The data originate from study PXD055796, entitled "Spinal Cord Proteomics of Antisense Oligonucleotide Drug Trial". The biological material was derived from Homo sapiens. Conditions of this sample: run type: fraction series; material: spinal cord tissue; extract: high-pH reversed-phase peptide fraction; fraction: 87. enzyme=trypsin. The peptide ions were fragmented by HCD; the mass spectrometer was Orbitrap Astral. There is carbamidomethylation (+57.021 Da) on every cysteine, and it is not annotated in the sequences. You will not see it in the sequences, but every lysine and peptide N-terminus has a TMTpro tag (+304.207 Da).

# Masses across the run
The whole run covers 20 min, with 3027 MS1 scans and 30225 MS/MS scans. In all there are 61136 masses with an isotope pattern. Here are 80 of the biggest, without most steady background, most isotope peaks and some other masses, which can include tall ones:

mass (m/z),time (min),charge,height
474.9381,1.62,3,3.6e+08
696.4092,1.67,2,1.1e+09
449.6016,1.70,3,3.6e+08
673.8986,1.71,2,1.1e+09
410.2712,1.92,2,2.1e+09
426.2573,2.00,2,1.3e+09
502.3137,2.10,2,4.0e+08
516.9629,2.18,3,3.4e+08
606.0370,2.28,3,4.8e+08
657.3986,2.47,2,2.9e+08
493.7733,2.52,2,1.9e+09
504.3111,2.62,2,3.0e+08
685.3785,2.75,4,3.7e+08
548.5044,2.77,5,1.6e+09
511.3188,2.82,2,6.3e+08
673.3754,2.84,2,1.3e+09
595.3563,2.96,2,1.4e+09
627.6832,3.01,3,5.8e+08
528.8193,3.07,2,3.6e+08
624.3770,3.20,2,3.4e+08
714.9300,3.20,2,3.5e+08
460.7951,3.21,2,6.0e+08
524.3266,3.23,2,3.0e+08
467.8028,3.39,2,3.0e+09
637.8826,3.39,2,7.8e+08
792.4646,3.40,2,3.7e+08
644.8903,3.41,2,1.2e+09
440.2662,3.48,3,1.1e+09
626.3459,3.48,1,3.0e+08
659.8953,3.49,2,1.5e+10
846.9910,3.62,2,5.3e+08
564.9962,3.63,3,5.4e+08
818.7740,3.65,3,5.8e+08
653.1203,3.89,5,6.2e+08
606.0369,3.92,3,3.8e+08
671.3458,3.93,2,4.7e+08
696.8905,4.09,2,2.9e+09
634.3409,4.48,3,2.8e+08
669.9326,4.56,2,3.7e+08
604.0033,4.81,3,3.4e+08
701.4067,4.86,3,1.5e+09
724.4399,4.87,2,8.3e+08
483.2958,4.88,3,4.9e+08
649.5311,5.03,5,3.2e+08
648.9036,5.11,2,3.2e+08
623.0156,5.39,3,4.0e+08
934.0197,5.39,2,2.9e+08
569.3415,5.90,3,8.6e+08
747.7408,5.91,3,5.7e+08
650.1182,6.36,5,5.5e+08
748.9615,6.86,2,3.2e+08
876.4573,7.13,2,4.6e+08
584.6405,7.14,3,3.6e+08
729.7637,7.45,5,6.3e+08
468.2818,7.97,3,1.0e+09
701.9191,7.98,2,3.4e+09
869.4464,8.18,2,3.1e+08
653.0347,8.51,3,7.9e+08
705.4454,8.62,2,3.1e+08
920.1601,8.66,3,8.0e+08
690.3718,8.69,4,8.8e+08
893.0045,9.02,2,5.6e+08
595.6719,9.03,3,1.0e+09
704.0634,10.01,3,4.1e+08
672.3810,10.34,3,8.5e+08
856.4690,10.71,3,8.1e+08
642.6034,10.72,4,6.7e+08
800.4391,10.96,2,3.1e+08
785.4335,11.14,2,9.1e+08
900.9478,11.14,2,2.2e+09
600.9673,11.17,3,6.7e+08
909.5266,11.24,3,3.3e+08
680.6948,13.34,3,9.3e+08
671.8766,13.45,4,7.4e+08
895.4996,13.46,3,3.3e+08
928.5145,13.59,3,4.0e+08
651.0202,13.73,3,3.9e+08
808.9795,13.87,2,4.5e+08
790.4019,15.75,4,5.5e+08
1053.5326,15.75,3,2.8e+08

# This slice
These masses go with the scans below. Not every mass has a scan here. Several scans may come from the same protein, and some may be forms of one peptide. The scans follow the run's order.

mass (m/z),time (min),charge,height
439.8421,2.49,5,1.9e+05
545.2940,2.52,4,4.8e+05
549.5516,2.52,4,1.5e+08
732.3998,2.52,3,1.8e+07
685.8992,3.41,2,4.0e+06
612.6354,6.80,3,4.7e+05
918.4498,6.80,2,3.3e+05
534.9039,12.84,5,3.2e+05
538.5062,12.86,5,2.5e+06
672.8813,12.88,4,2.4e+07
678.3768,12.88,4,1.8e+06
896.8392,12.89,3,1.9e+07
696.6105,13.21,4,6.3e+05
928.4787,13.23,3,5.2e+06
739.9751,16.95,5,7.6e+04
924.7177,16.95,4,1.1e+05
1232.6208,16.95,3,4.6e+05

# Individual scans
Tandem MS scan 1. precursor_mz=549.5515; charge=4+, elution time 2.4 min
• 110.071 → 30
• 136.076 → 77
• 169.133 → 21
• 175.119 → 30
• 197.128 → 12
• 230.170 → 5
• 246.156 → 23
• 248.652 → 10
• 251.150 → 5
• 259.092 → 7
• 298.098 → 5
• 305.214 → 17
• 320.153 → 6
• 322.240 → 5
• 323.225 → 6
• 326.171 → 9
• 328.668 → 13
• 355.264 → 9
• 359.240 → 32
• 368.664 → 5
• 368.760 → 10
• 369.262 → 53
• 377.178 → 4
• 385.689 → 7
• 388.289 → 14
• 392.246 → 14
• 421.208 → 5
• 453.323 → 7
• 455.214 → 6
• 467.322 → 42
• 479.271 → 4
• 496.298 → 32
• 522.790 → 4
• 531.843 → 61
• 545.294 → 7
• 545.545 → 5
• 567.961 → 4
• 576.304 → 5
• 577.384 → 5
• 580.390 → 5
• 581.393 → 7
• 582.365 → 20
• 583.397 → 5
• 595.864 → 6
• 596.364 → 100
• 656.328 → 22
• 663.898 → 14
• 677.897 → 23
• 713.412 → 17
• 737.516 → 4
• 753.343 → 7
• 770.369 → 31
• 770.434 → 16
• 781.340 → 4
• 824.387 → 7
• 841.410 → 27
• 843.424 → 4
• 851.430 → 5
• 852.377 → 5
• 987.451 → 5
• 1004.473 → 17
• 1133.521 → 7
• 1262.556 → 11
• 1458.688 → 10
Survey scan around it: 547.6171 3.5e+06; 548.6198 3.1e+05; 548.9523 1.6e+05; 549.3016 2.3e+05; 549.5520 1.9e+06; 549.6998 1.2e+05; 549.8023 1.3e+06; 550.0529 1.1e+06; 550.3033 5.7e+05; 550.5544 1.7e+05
Ranked matches:
  KPVEEYANCHLAR: secure
Protein: Serotransferrin (TF, P02787)
Fragment matches:
* 110.07 = immonium H
* 136.08 = immonium Y
* 169.13 = PV-CO internal
* 175.12 = y(1)
* 197.13 = PV internal
* 246.16 = y(2)
* 248.65 = y(4)^2
* 251.15 = HL internal
* 259.09 = EE internal
* 298.10 = CH internal
* 305.21 = cleaved tag
* 320.15 = y(5)-NH3^2
* 326.17 = PVE internal
* 328.67 = y(5)^2
* 359.24 = y(3)
* 369.26 = b(1)^2
* 377.18 = y(6)-NH3^2
* 385.69 = y(6)^2
* 421.21 = y(7)^2
* 455.21 = PVEE internal
* 467.32 = b(3)^2
* 479.27 = y(4)-NH3
* 496.30 = y(4)
* 531.84 = b(4)^2
* 545.29 = p-NH3^4
* 545.55 = p-NH3^4+i
* 596.36 = b(5)^2
* 656.33 = y(5)
* 677.90 = b(6)^2
* 713.41 = b(7)^2
* 737.52 = b(1)
* 753.34 = y(6)-NH3
* 770.37 = y(6)
* 770.43 = b(8)^2
* 824.39 = y(7)-NH3
* 841.41 = y(7)
* 987.45 = y(8)-NH3
* 1004.47 = y(8)
* 1133.52 = y(9)
* 1262.56 = y(10)
* 1458.69 = y(12)

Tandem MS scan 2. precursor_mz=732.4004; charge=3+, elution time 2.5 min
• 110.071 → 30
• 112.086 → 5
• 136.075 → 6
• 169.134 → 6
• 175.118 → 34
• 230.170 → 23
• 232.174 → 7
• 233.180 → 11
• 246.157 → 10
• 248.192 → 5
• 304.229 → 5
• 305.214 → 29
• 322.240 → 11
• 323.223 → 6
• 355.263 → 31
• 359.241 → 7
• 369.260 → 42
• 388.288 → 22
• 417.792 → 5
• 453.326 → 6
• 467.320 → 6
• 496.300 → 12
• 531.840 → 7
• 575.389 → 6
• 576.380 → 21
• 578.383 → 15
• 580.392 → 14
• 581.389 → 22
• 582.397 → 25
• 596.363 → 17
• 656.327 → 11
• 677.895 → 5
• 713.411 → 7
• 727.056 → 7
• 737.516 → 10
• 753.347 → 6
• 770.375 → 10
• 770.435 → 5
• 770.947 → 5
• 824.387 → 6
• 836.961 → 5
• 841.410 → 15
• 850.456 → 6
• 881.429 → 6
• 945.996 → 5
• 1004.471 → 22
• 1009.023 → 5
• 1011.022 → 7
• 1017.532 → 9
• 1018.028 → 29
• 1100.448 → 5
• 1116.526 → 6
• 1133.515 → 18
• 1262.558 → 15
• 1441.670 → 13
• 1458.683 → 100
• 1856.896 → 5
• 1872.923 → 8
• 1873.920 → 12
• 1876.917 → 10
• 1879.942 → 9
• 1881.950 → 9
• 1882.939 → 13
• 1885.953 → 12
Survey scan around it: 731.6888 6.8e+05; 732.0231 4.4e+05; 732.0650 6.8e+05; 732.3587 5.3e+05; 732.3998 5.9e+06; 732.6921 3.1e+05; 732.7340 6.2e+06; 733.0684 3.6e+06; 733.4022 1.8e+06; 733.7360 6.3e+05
Same neutral mass as scan 1, at another charge and at about the same time. Recurring here: scan 1's y(4), y(5), y(6), y(7), y(8), y(9), y(10) and y(12).
Ranked matches:
  KPVEEYANCHLAR: secure
Protein: Serotransferrin (TF, P02787)
Fragment matches:
* 110.07 = immonium H
* 112.09 = immonium R-NH3
* 136.08 = immonium Y
* 175.12 = y(1)
* 246.16 = y(2)
* 305.21 = cleaved tag
* 359.24 = y(3)
* 369.26 = b(1)^2
* 417.79 = b(2)^2
* 467.32 = b(3)^2
* 496.30 = y(4)
* 531.84 = b(4)^2
* 596.36 = b(5)^2
* 656.33 = y(5)
* 677.90 = b(6)^2
* 713.41 = b(7)^2
* 737.52 = b(1)
* 753.35 = y(6)-NH3
* 770.38 = y(6)
* 770.44 = b(8)^2
* 824.39 = y(7)-NH3
* 841.41 = y(7)
* 850.46 = b(9)^2
* 1004.47 = y(8)
* 1133.52 = y(9)
* 1262.56 = y(10)
* 1441.67 = y(12)-NH3
* 1458.68 = y(12)

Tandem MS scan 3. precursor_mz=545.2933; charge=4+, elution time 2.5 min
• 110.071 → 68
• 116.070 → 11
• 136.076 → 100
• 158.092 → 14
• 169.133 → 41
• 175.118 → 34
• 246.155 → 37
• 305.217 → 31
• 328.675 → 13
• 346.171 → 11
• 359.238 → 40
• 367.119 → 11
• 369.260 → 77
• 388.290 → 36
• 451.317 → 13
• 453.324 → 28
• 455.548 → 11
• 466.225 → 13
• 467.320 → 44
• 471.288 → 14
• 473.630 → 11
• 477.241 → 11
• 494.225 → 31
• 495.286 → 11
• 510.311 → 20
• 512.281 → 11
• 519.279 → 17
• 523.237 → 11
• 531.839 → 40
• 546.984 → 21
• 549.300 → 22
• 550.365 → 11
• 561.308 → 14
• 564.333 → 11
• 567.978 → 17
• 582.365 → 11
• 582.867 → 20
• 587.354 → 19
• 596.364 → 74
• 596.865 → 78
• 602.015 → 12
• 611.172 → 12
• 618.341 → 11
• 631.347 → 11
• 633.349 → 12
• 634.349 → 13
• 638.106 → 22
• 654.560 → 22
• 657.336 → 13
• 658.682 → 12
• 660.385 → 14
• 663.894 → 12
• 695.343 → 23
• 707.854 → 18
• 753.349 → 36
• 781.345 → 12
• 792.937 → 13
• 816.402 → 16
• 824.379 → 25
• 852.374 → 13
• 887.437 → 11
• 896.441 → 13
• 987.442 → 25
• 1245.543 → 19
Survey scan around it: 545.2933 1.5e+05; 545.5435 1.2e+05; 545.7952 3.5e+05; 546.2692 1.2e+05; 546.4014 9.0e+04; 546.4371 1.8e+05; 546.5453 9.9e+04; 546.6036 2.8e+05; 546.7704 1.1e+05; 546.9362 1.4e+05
Relative to scan 1, this peptide measures about 17.03 Da lighter. Recurring here: scan 1's b(1)^2, b(3)^2, b(4)^2, b(5)^2, y(1), y(2) and y(3). Shifted by that mass: that scan's y(6) to 753.35, y(7) to 824.38, y(8) to 987.44.
Ranked matches:
  KPVEEYAN[-17.0265]CHLAR: favoured
Protein: Serotransferrin (TF, P02787), if the peptide is right
Fragment matches:
* 110.07 = immonium H
* 136.08 = immonium Y
* 158.09 = y(1)-NH3
* 175.12 = y(1)
* 246.16 = y(2)
* 359.24 = y(3)
* 369.26 = b(1)^2
* 467.32 = b(3)^2
* 494.23 = y(8)^2
* 531.84 = b(4)^2
* 587.35 = b(5)-H2O^2
* 596.36 = b(5)^2
* 596.87 = b(5)^2+i
* 753.35 = y(6)
* 824.38 = y(7)
* 987.44 = y(8)

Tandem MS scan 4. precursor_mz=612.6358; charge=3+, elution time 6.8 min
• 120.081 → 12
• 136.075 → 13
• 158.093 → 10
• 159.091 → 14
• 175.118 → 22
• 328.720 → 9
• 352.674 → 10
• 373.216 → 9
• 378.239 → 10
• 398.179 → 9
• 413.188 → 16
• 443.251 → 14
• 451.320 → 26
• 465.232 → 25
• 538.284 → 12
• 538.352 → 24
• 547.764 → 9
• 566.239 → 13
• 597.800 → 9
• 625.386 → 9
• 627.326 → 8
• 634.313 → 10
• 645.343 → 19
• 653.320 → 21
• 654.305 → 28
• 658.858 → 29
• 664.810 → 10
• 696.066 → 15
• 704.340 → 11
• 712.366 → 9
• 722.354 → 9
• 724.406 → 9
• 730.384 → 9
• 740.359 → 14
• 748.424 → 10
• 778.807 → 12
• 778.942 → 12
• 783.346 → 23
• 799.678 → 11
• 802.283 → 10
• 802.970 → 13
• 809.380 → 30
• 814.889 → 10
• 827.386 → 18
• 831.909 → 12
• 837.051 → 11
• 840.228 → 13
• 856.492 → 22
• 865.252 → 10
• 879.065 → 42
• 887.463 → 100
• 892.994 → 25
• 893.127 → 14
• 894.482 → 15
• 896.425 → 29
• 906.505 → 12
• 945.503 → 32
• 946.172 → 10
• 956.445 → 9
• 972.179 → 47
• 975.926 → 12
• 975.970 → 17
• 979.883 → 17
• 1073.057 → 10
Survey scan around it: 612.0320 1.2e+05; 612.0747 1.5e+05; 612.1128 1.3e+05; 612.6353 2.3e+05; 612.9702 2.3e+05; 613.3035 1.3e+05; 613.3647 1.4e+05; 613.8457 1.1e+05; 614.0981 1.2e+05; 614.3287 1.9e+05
Ranked matches:
  CSTSSLLEACTFR: secure
Protein: Serotransferrin (TF, P02787)
Fragment matches:
* 120.08 = immonium F
* 158.09 = y(1)-NH3
* 175.12 = y(1)
* 443.25 = SLLE internal
* 566.24 = y(4)-NH3
* 634.31 = y(11)-NH3^2
* 653.32 = b(3)
* 654.31 = y(5)
* 722.35 = b(4)-H2O
* 740.36 = b(4)
* 783.35 = y(6)
* 809.38 = b(5)-H2O
* 827.39 = b(5)
* 896.43 = y(7)

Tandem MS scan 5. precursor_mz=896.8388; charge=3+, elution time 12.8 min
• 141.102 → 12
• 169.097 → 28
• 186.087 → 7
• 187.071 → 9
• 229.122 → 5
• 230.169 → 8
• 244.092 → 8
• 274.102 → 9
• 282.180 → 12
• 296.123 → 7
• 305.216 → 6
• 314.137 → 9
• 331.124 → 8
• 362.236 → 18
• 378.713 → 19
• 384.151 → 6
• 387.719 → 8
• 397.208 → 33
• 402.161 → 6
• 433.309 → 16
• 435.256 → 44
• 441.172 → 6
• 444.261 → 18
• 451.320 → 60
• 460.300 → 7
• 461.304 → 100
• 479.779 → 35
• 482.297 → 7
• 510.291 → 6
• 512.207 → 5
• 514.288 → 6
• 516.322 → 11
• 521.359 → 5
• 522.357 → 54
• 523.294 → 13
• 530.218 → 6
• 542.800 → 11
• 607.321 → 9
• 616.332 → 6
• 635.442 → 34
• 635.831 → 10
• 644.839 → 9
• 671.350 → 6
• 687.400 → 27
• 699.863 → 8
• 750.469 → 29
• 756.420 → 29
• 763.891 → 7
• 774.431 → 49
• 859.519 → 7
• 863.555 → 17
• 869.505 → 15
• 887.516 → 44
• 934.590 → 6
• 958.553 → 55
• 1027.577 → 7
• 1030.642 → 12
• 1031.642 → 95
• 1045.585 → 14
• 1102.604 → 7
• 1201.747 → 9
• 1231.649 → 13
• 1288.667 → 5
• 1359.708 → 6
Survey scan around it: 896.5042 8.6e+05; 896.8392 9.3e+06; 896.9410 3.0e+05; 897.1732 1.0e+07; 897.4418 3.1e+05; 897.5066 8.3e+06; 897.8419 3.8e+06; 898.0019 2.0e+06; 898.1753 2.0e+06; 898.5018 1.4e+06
Ranked matches:
  GVPESLASGEGAGAGLPALDLAK: secure
Protein: Putative hydrolase DDAH2 (DDAH2, O95865)
Fragment matches:
* 141.10 = PA-CO internal
* 169.10 = PA internal
* 186.09 = GAG internal
* 187.07 = GE internal
* 244.09 = GEG internal
* 274.10 = SGE internal
* 282.18 = LPA internal
* 296.12 = PES-H2O internal
* 305.22 = cleaved tag
* 314.14 = PES internal
* 331.12 = SGEG internal
* 362.24 = b(1)
* 397.21 = PALD internal
* 433.31 = a(2)
* 451.32 = y(1)
* 461.30 = b(2)
* 510.29 = PALDL internal
* 516.32 = y(7)^2
* 522.36 = y(2)
* 635.44 = y(3)
* 687.40 = b(4)
* 750.47 = y(4)
* 756.42 = b(5)-H2O
* 774.43 = b(5)
* 859.52 = a(6)
* 863.56 = y(5)
* 869.51 = b(6)-H2O
* 887.52 = b(6)
* 934.59 = y(6)
* 958.55 = b(7)
* 1027.58 = b(8)-H2O
* 1031.64 = y(7)
* 1045.59 = b(8)
* 1102.60 = b(9)
* 1201.75 = y(9)
* 1231.65 = b(10)
* 1288.67 = b(11)
* 1359.71 = b(12)

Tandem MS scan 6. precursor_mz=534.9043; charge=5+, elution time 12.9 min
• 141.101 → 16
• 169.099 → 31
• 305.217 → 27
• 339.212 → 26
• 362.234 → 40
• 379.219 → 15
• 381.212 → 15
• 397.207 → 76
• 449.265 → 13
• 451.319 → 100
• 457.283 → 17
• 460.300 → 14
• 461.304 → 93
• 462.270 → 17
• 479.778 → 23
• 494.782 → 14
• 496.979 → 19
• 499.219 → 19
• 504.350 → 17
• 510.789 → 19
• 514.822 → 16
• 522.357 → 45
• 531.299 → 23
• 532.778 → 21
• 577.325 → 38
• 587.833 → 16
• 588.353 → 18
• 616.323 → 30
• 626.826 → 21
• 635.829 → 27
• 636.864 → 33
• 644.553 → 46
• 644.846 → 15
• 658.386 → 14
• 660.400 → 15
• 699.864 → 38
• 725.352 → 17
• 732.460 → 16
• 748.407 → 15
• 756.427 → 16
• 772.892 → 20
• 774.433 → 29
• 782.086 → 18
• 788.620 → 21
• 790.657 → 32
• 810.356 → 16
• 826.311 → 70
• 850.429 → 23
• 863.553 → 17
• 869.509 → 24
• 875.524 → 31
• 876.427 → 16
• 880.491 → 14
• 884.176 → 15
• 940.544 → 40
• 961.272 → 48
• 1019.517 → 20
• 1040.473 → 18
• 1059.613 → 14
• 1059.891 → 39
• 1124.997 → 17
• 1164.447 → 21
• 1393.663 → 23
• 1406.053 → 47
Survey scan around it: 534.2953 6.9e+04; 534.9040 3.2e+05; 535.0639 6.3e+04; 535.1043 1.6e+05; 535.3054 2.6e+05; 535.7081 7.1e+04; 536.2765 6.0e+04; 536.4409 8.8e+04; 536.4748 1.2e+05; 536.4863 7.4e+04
Ranked matches:
  GVPESLAS[-18.0106]GEGAGAGLPALDLAK: outside chance
  GVPES[-18.0106]LASGEGAGAGLPALDLAK: outside chance
  GVPESLASGE[-18.0106]GAGAGLPALDLAK: outside chance
  GVPE[-18.0106]SLASGEGAGAGLPALDLAK: outside chance
These differ only in where the modification sits.
Protein: Putative hydrolase DDAH2 (DDAH2, O95865), if the peptide is right
Fragment matches (best match):
* 305.22 = cleaved tag
* 362.23 = b(1)
* 397.21 = PALD internal
* 451.32 = y(1)
* 461.30 = b(2)
* 522.36 = y(2)
* 531.30 = p-H2O^5
* 732.46 = y(4)-H2O
* 756.43 = b(5)-H2O
* 774.43 = b(5)
* 863.55 = y(5)
* 869.51 = b(6)-H2O
* 940.54 = b(7)-H2O

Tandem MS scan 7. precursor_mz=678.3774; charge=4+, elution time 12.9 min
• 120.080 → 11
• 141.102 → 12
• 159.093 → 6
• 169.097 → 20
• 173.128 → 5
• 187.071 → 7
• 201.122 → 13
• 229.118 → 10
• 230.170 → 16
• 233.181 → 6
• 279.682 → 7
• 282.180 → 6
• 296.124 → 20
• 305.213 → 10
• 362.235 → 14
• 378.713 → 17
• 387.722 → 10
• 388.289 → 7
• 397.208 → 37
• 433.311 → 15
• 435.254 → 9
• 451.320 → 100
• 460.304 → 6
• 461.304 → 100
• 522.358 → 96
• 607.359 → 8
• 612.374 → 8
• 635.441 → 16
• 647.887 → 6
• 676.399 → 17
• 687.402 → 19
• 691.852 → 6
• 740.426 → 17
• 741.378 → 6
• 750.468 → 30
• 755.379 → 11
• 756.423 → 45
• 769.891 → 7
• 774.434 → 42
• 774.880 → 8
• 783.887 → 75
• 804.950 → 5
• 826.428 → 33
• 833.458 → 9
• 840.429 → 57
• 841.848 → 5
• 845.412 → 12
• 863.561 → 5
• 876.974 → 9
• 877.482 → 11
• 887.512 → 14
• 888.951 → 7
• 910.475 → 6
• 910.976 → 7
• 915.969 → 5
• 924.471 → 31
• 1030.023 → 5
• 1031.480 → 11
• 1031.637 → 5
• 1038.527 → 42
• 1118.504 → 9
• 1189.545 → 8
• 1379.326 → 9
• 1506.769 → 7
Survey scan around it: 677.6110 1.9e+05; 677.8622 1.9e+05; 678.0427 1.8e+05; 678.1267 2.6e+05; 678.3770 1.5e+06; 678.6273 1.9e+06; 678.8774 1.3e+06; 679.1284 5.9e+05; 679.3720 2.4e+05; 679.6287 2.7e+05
Ranked matches: unassigned

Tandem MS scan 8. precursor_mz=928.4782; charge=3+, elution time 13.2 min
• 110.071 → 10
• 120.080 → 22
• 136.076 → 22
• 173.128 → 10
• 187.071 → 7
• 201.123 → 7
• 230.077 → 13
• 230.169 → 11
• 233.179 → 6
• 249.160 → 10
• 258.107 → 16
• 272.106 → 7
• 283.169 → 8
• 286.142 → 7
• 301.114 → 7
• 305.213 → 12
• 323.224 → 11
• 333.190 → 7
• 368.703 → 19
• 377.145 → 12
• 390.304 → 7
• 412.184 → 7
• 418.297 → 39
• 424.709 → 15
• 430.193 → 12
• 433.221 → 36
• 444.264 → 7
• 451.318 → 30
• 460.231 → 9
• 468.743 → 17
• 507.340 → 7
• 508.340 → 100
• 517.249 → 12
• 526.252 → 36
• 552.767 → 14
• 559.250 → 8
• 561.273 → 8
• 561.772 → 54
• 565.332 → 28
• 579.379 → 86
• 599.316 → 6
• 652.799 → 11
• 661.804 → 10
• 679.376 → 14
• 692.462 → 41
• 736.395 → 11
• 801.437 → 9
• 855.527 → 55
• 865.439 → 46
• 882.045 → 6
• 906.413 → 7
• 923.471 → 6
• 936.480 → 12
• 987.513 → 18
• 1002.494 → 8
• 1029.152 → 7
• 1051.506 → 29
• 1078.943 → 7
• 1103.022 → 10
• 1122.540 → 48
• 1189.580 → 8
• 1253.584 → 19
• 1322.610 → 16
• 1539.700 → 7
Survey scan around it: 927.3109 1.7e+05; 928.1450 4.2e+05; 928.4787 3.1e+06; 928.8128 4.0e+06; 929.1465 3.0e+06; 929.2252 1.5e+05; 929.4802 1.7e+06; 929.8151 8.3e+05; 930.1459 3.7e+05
Ranked matches:
  IM[+15.9949]NGEADAMSLDGGFVYIAGK: secure
Protein: Serotransferrin (TF, P02787)
Fragment matches:
* 120.08 = immonium F
* 136.08 = immonium Y
* 173.13 = SL-CO internal
* 187.07 = GE internal
* 201.12 = SL internal
* 230.08 = DGG internal
* 258.11 = GEA internal
* 286.14 = LDG internal
* 301.11 = NGE internal
* 305.21 = cleaved tag
* 377.15 = DGGF internal
* 390.30 = a(1)
* 418.30 = b(1)
* 451.32 = y(1)
* 508.34 = y(2)
* 565.33 = b(2)
* 579.38 = y(3)
* 679.38 = b(3)
* 692.46 = y(4)
* 736.40 = b(4)
* 801.44 = b(5)-CH4SO
* 855.53 = y(5)
* 865.44 = b(5)
* 936.48 = b(6)
* 1051.51 = b(7)
* 1122.54 = b(8)
* 1189.58 = b(9)-CH4SO
* 1253.58 = b(9)
* 1322.61 = b(10)-H2O

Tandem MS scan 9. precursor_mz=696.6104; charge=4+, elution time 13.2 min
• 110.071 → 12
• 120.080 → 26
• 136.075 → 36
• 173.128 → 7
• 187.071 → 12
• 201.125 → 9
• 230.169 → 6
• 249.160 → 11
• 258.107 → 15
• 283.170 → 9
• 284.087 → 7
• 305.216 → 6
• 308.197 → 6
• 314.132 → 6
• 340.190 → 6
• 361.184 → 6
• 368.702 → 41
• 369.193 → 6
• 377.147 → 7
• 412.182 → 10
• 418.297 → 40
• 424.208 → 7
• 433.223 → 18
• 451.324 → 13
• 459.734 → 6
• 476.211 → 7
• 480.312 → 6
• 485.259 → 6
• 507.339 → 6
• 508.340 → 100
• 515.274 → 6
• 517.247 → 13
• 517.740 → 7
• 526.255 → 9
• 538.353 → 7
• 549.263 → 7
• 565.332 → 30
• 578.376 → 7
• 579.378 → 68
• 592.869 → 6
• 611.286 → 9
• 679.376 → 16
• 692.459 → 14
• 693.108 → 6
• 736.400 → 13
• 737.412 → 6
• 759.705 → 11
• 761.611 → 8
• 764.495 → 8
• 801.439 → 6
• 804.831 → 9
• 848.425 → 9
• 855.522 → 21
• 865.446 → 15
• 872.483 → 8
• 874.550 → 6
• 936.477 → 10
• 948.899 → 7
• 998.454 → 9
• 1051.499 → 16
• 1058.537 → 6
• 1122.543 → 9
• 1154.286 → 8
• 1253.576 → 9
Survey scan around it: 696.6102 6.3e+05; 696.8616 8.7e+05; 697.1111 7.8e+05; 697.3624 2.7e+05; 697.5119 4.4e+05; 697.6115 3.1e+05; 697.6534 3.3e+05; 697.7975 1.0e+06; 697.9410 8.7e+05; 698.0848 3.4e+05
The same neutral mass as scan 8, in a different charge state and at about the same time. The peaks in common include scan 8's b(7), b(8), b(9), y(1), y(2), y(3), y(4) and y(5).
Ranked matches:
  IM[+15.9949]NGEADAMSLDGGFVYIAGK: secure
Protein: Serotransferrin (TF, P02787)
Fragment matches:
* 120.08 = immonium F
* 136.08 = immonium Y
* 173.13 = SL-CO internal
* 187.07 = GE internal
* 201.13 = SL internal
* 258.11 = GEA internal
* 305.22 = cleaved tag
* 361.18 = GGFV internal
* 377.15 = DGGF internal
* 418.30 = b(1)
* 451.32 = y(1)
* 508.34 = y(2)
* 565.33 = b(2)
* 579.38 = y(3)
* 679.38 = b(3)
* 692.46 = y(4)
* 736.40 = b(4)
* 801.44 = b(5)-CH4SO
* 848.43 = b(5)-NH3
* 855.52 = y(5)
* 865.45 = b(5)
* 872.48 = b(6)-CH4SO
* 936.48 = b(6)
* 1051.50 = b(7)
* 1058.54 = b(8)-CH4SO
* 1122.54 = b(8)
* 1253.58 = b(9)

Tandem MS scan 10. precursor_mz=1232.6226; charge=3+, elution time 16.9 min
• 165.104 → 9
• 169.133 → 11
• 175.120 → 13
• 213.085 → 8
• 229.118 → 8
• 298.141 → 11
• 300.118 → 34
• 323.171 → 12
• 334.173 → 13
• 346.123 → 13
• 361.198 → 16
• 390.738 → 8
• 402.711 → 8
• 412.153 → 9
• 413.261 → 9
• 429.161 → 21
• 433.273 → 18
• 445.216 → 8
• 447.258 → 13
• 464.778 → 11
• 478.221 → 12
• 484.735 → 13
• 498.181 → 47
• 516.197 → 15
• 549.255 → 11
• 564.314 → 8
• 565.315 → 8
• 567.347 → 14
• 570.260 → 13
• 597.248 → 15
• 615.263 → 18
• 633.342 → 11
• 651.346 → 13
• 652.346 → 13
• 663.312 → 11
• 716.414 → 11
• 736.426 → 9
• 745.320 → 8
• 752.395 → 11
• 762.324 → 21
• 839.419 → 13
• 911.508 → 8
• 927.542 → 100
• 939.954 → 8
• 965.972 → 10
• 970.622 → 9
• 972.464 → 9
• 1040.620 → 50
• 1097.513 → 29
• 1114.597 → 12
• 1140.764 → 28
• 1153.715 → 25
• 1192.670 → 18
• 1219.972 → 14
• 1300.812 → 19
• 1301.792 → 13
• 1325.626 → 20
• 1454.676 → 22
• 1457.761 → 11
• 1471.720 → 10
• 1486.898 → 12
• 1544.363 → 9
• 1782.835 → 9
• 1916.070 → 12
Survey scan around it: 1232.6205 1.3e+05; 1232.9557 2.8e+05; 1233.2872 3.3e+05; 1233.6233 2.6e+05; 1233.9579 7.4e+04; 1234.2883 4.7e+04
Ranked matches:
  QMSTSEELDEMPVPDSESVFIIPGSVLLWR: probable
Protein: Oxysterol-binding protein-related protein 1 (OSBPL1A, Q9BXW6)
Fragment matches:
* 175.12 = y(1)
* 300.12 = PDS internal
* 346.12 = SEE internal
* 361.20 = y(2)
* 429.16 = PDSE internal
* 433.27 = b(1)
* 447.26 = SVFI internal
* 516.20 = PDSES internal
* 564.31 = b(2)
* 567.35 = PGSVLL internal
* 615.26 = PDSESV internal
* 633.34 = b(3)-H2O
* 651.35 = b(3)
* 752.40 = b(4)
* 839.42 = b(5)
* 927.54 = y(8)
* 1040.62 = y(9)
* 1097.51 = b(7)
* 1153.72 = y(10)
* 1325.63 = b(9)
* 1454.68 = b(10)
* 1486.90 = y(13)

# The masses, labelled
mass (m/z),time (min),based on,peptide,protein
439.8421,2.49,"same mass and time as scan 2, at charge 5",KPVEEYANCHLAR,TF
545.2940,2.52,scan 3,KPVEEYAN[-17.0265]CHLAR (uncertain),"TF, if the peptide is right"
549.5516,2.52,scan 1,KPVEEYANCHLAR,TF
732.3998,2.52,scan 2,KPVEEYANCHLAR,TF
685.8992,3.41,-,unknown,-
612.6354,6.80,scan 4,CSTSSLLEACTFR,TF
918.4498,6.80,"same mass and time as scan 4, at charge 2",CSTSSLLEACTFR,TF
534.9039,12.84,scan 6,GVPESLAS[-18.0106]GEGAGAGLPALDLAK (only a guess),"DDAH2, if the peptide is right"
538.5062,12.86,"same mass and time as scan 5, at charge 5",GVPESLASGEGAGAGLPALDLAK,DDAH2
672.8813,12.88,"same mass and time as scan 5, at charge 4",GVPESLASGEGAGAGLPALDLAK,DDAH2
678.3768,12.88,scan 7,unknown,-
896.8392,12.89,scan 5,GVPESLASGEGAGAGLPALDLAK,DDAH2
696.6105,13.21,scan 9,IM[+15.9949]NGEADAMSLDGGFVYIAGK,TF
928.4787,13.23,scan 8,IM[+15.9949]NGEADAMSLDGGFVYIAGK,TF
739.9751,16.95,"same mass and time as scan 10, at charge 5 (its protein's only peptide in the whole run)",QMSTSEELDEMPVPDSESVFIIPGSVLLWR,OSBPL1A (rests on one peptide)
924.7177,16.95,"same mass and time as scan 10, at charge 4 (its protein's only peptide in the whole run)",QMSTSEELDEMPVPDSESVFIIPGSVLLWR,OSBPL1A (rests on one peptide)
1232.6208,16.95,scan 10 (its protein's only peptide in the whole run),QMSTSEELDEMPVPDSESVFIIPGSVLLWR,OSBPL1A (rests on one peptide)

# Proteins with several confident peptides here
- Scans 1, 2, 4, 8 and 9: 3 peptides of Serotransferrin (TF, P02787). These scans cover residues 400-420, 588-600 and 684-696 of its 698 residues. Scan 3 may belong here too.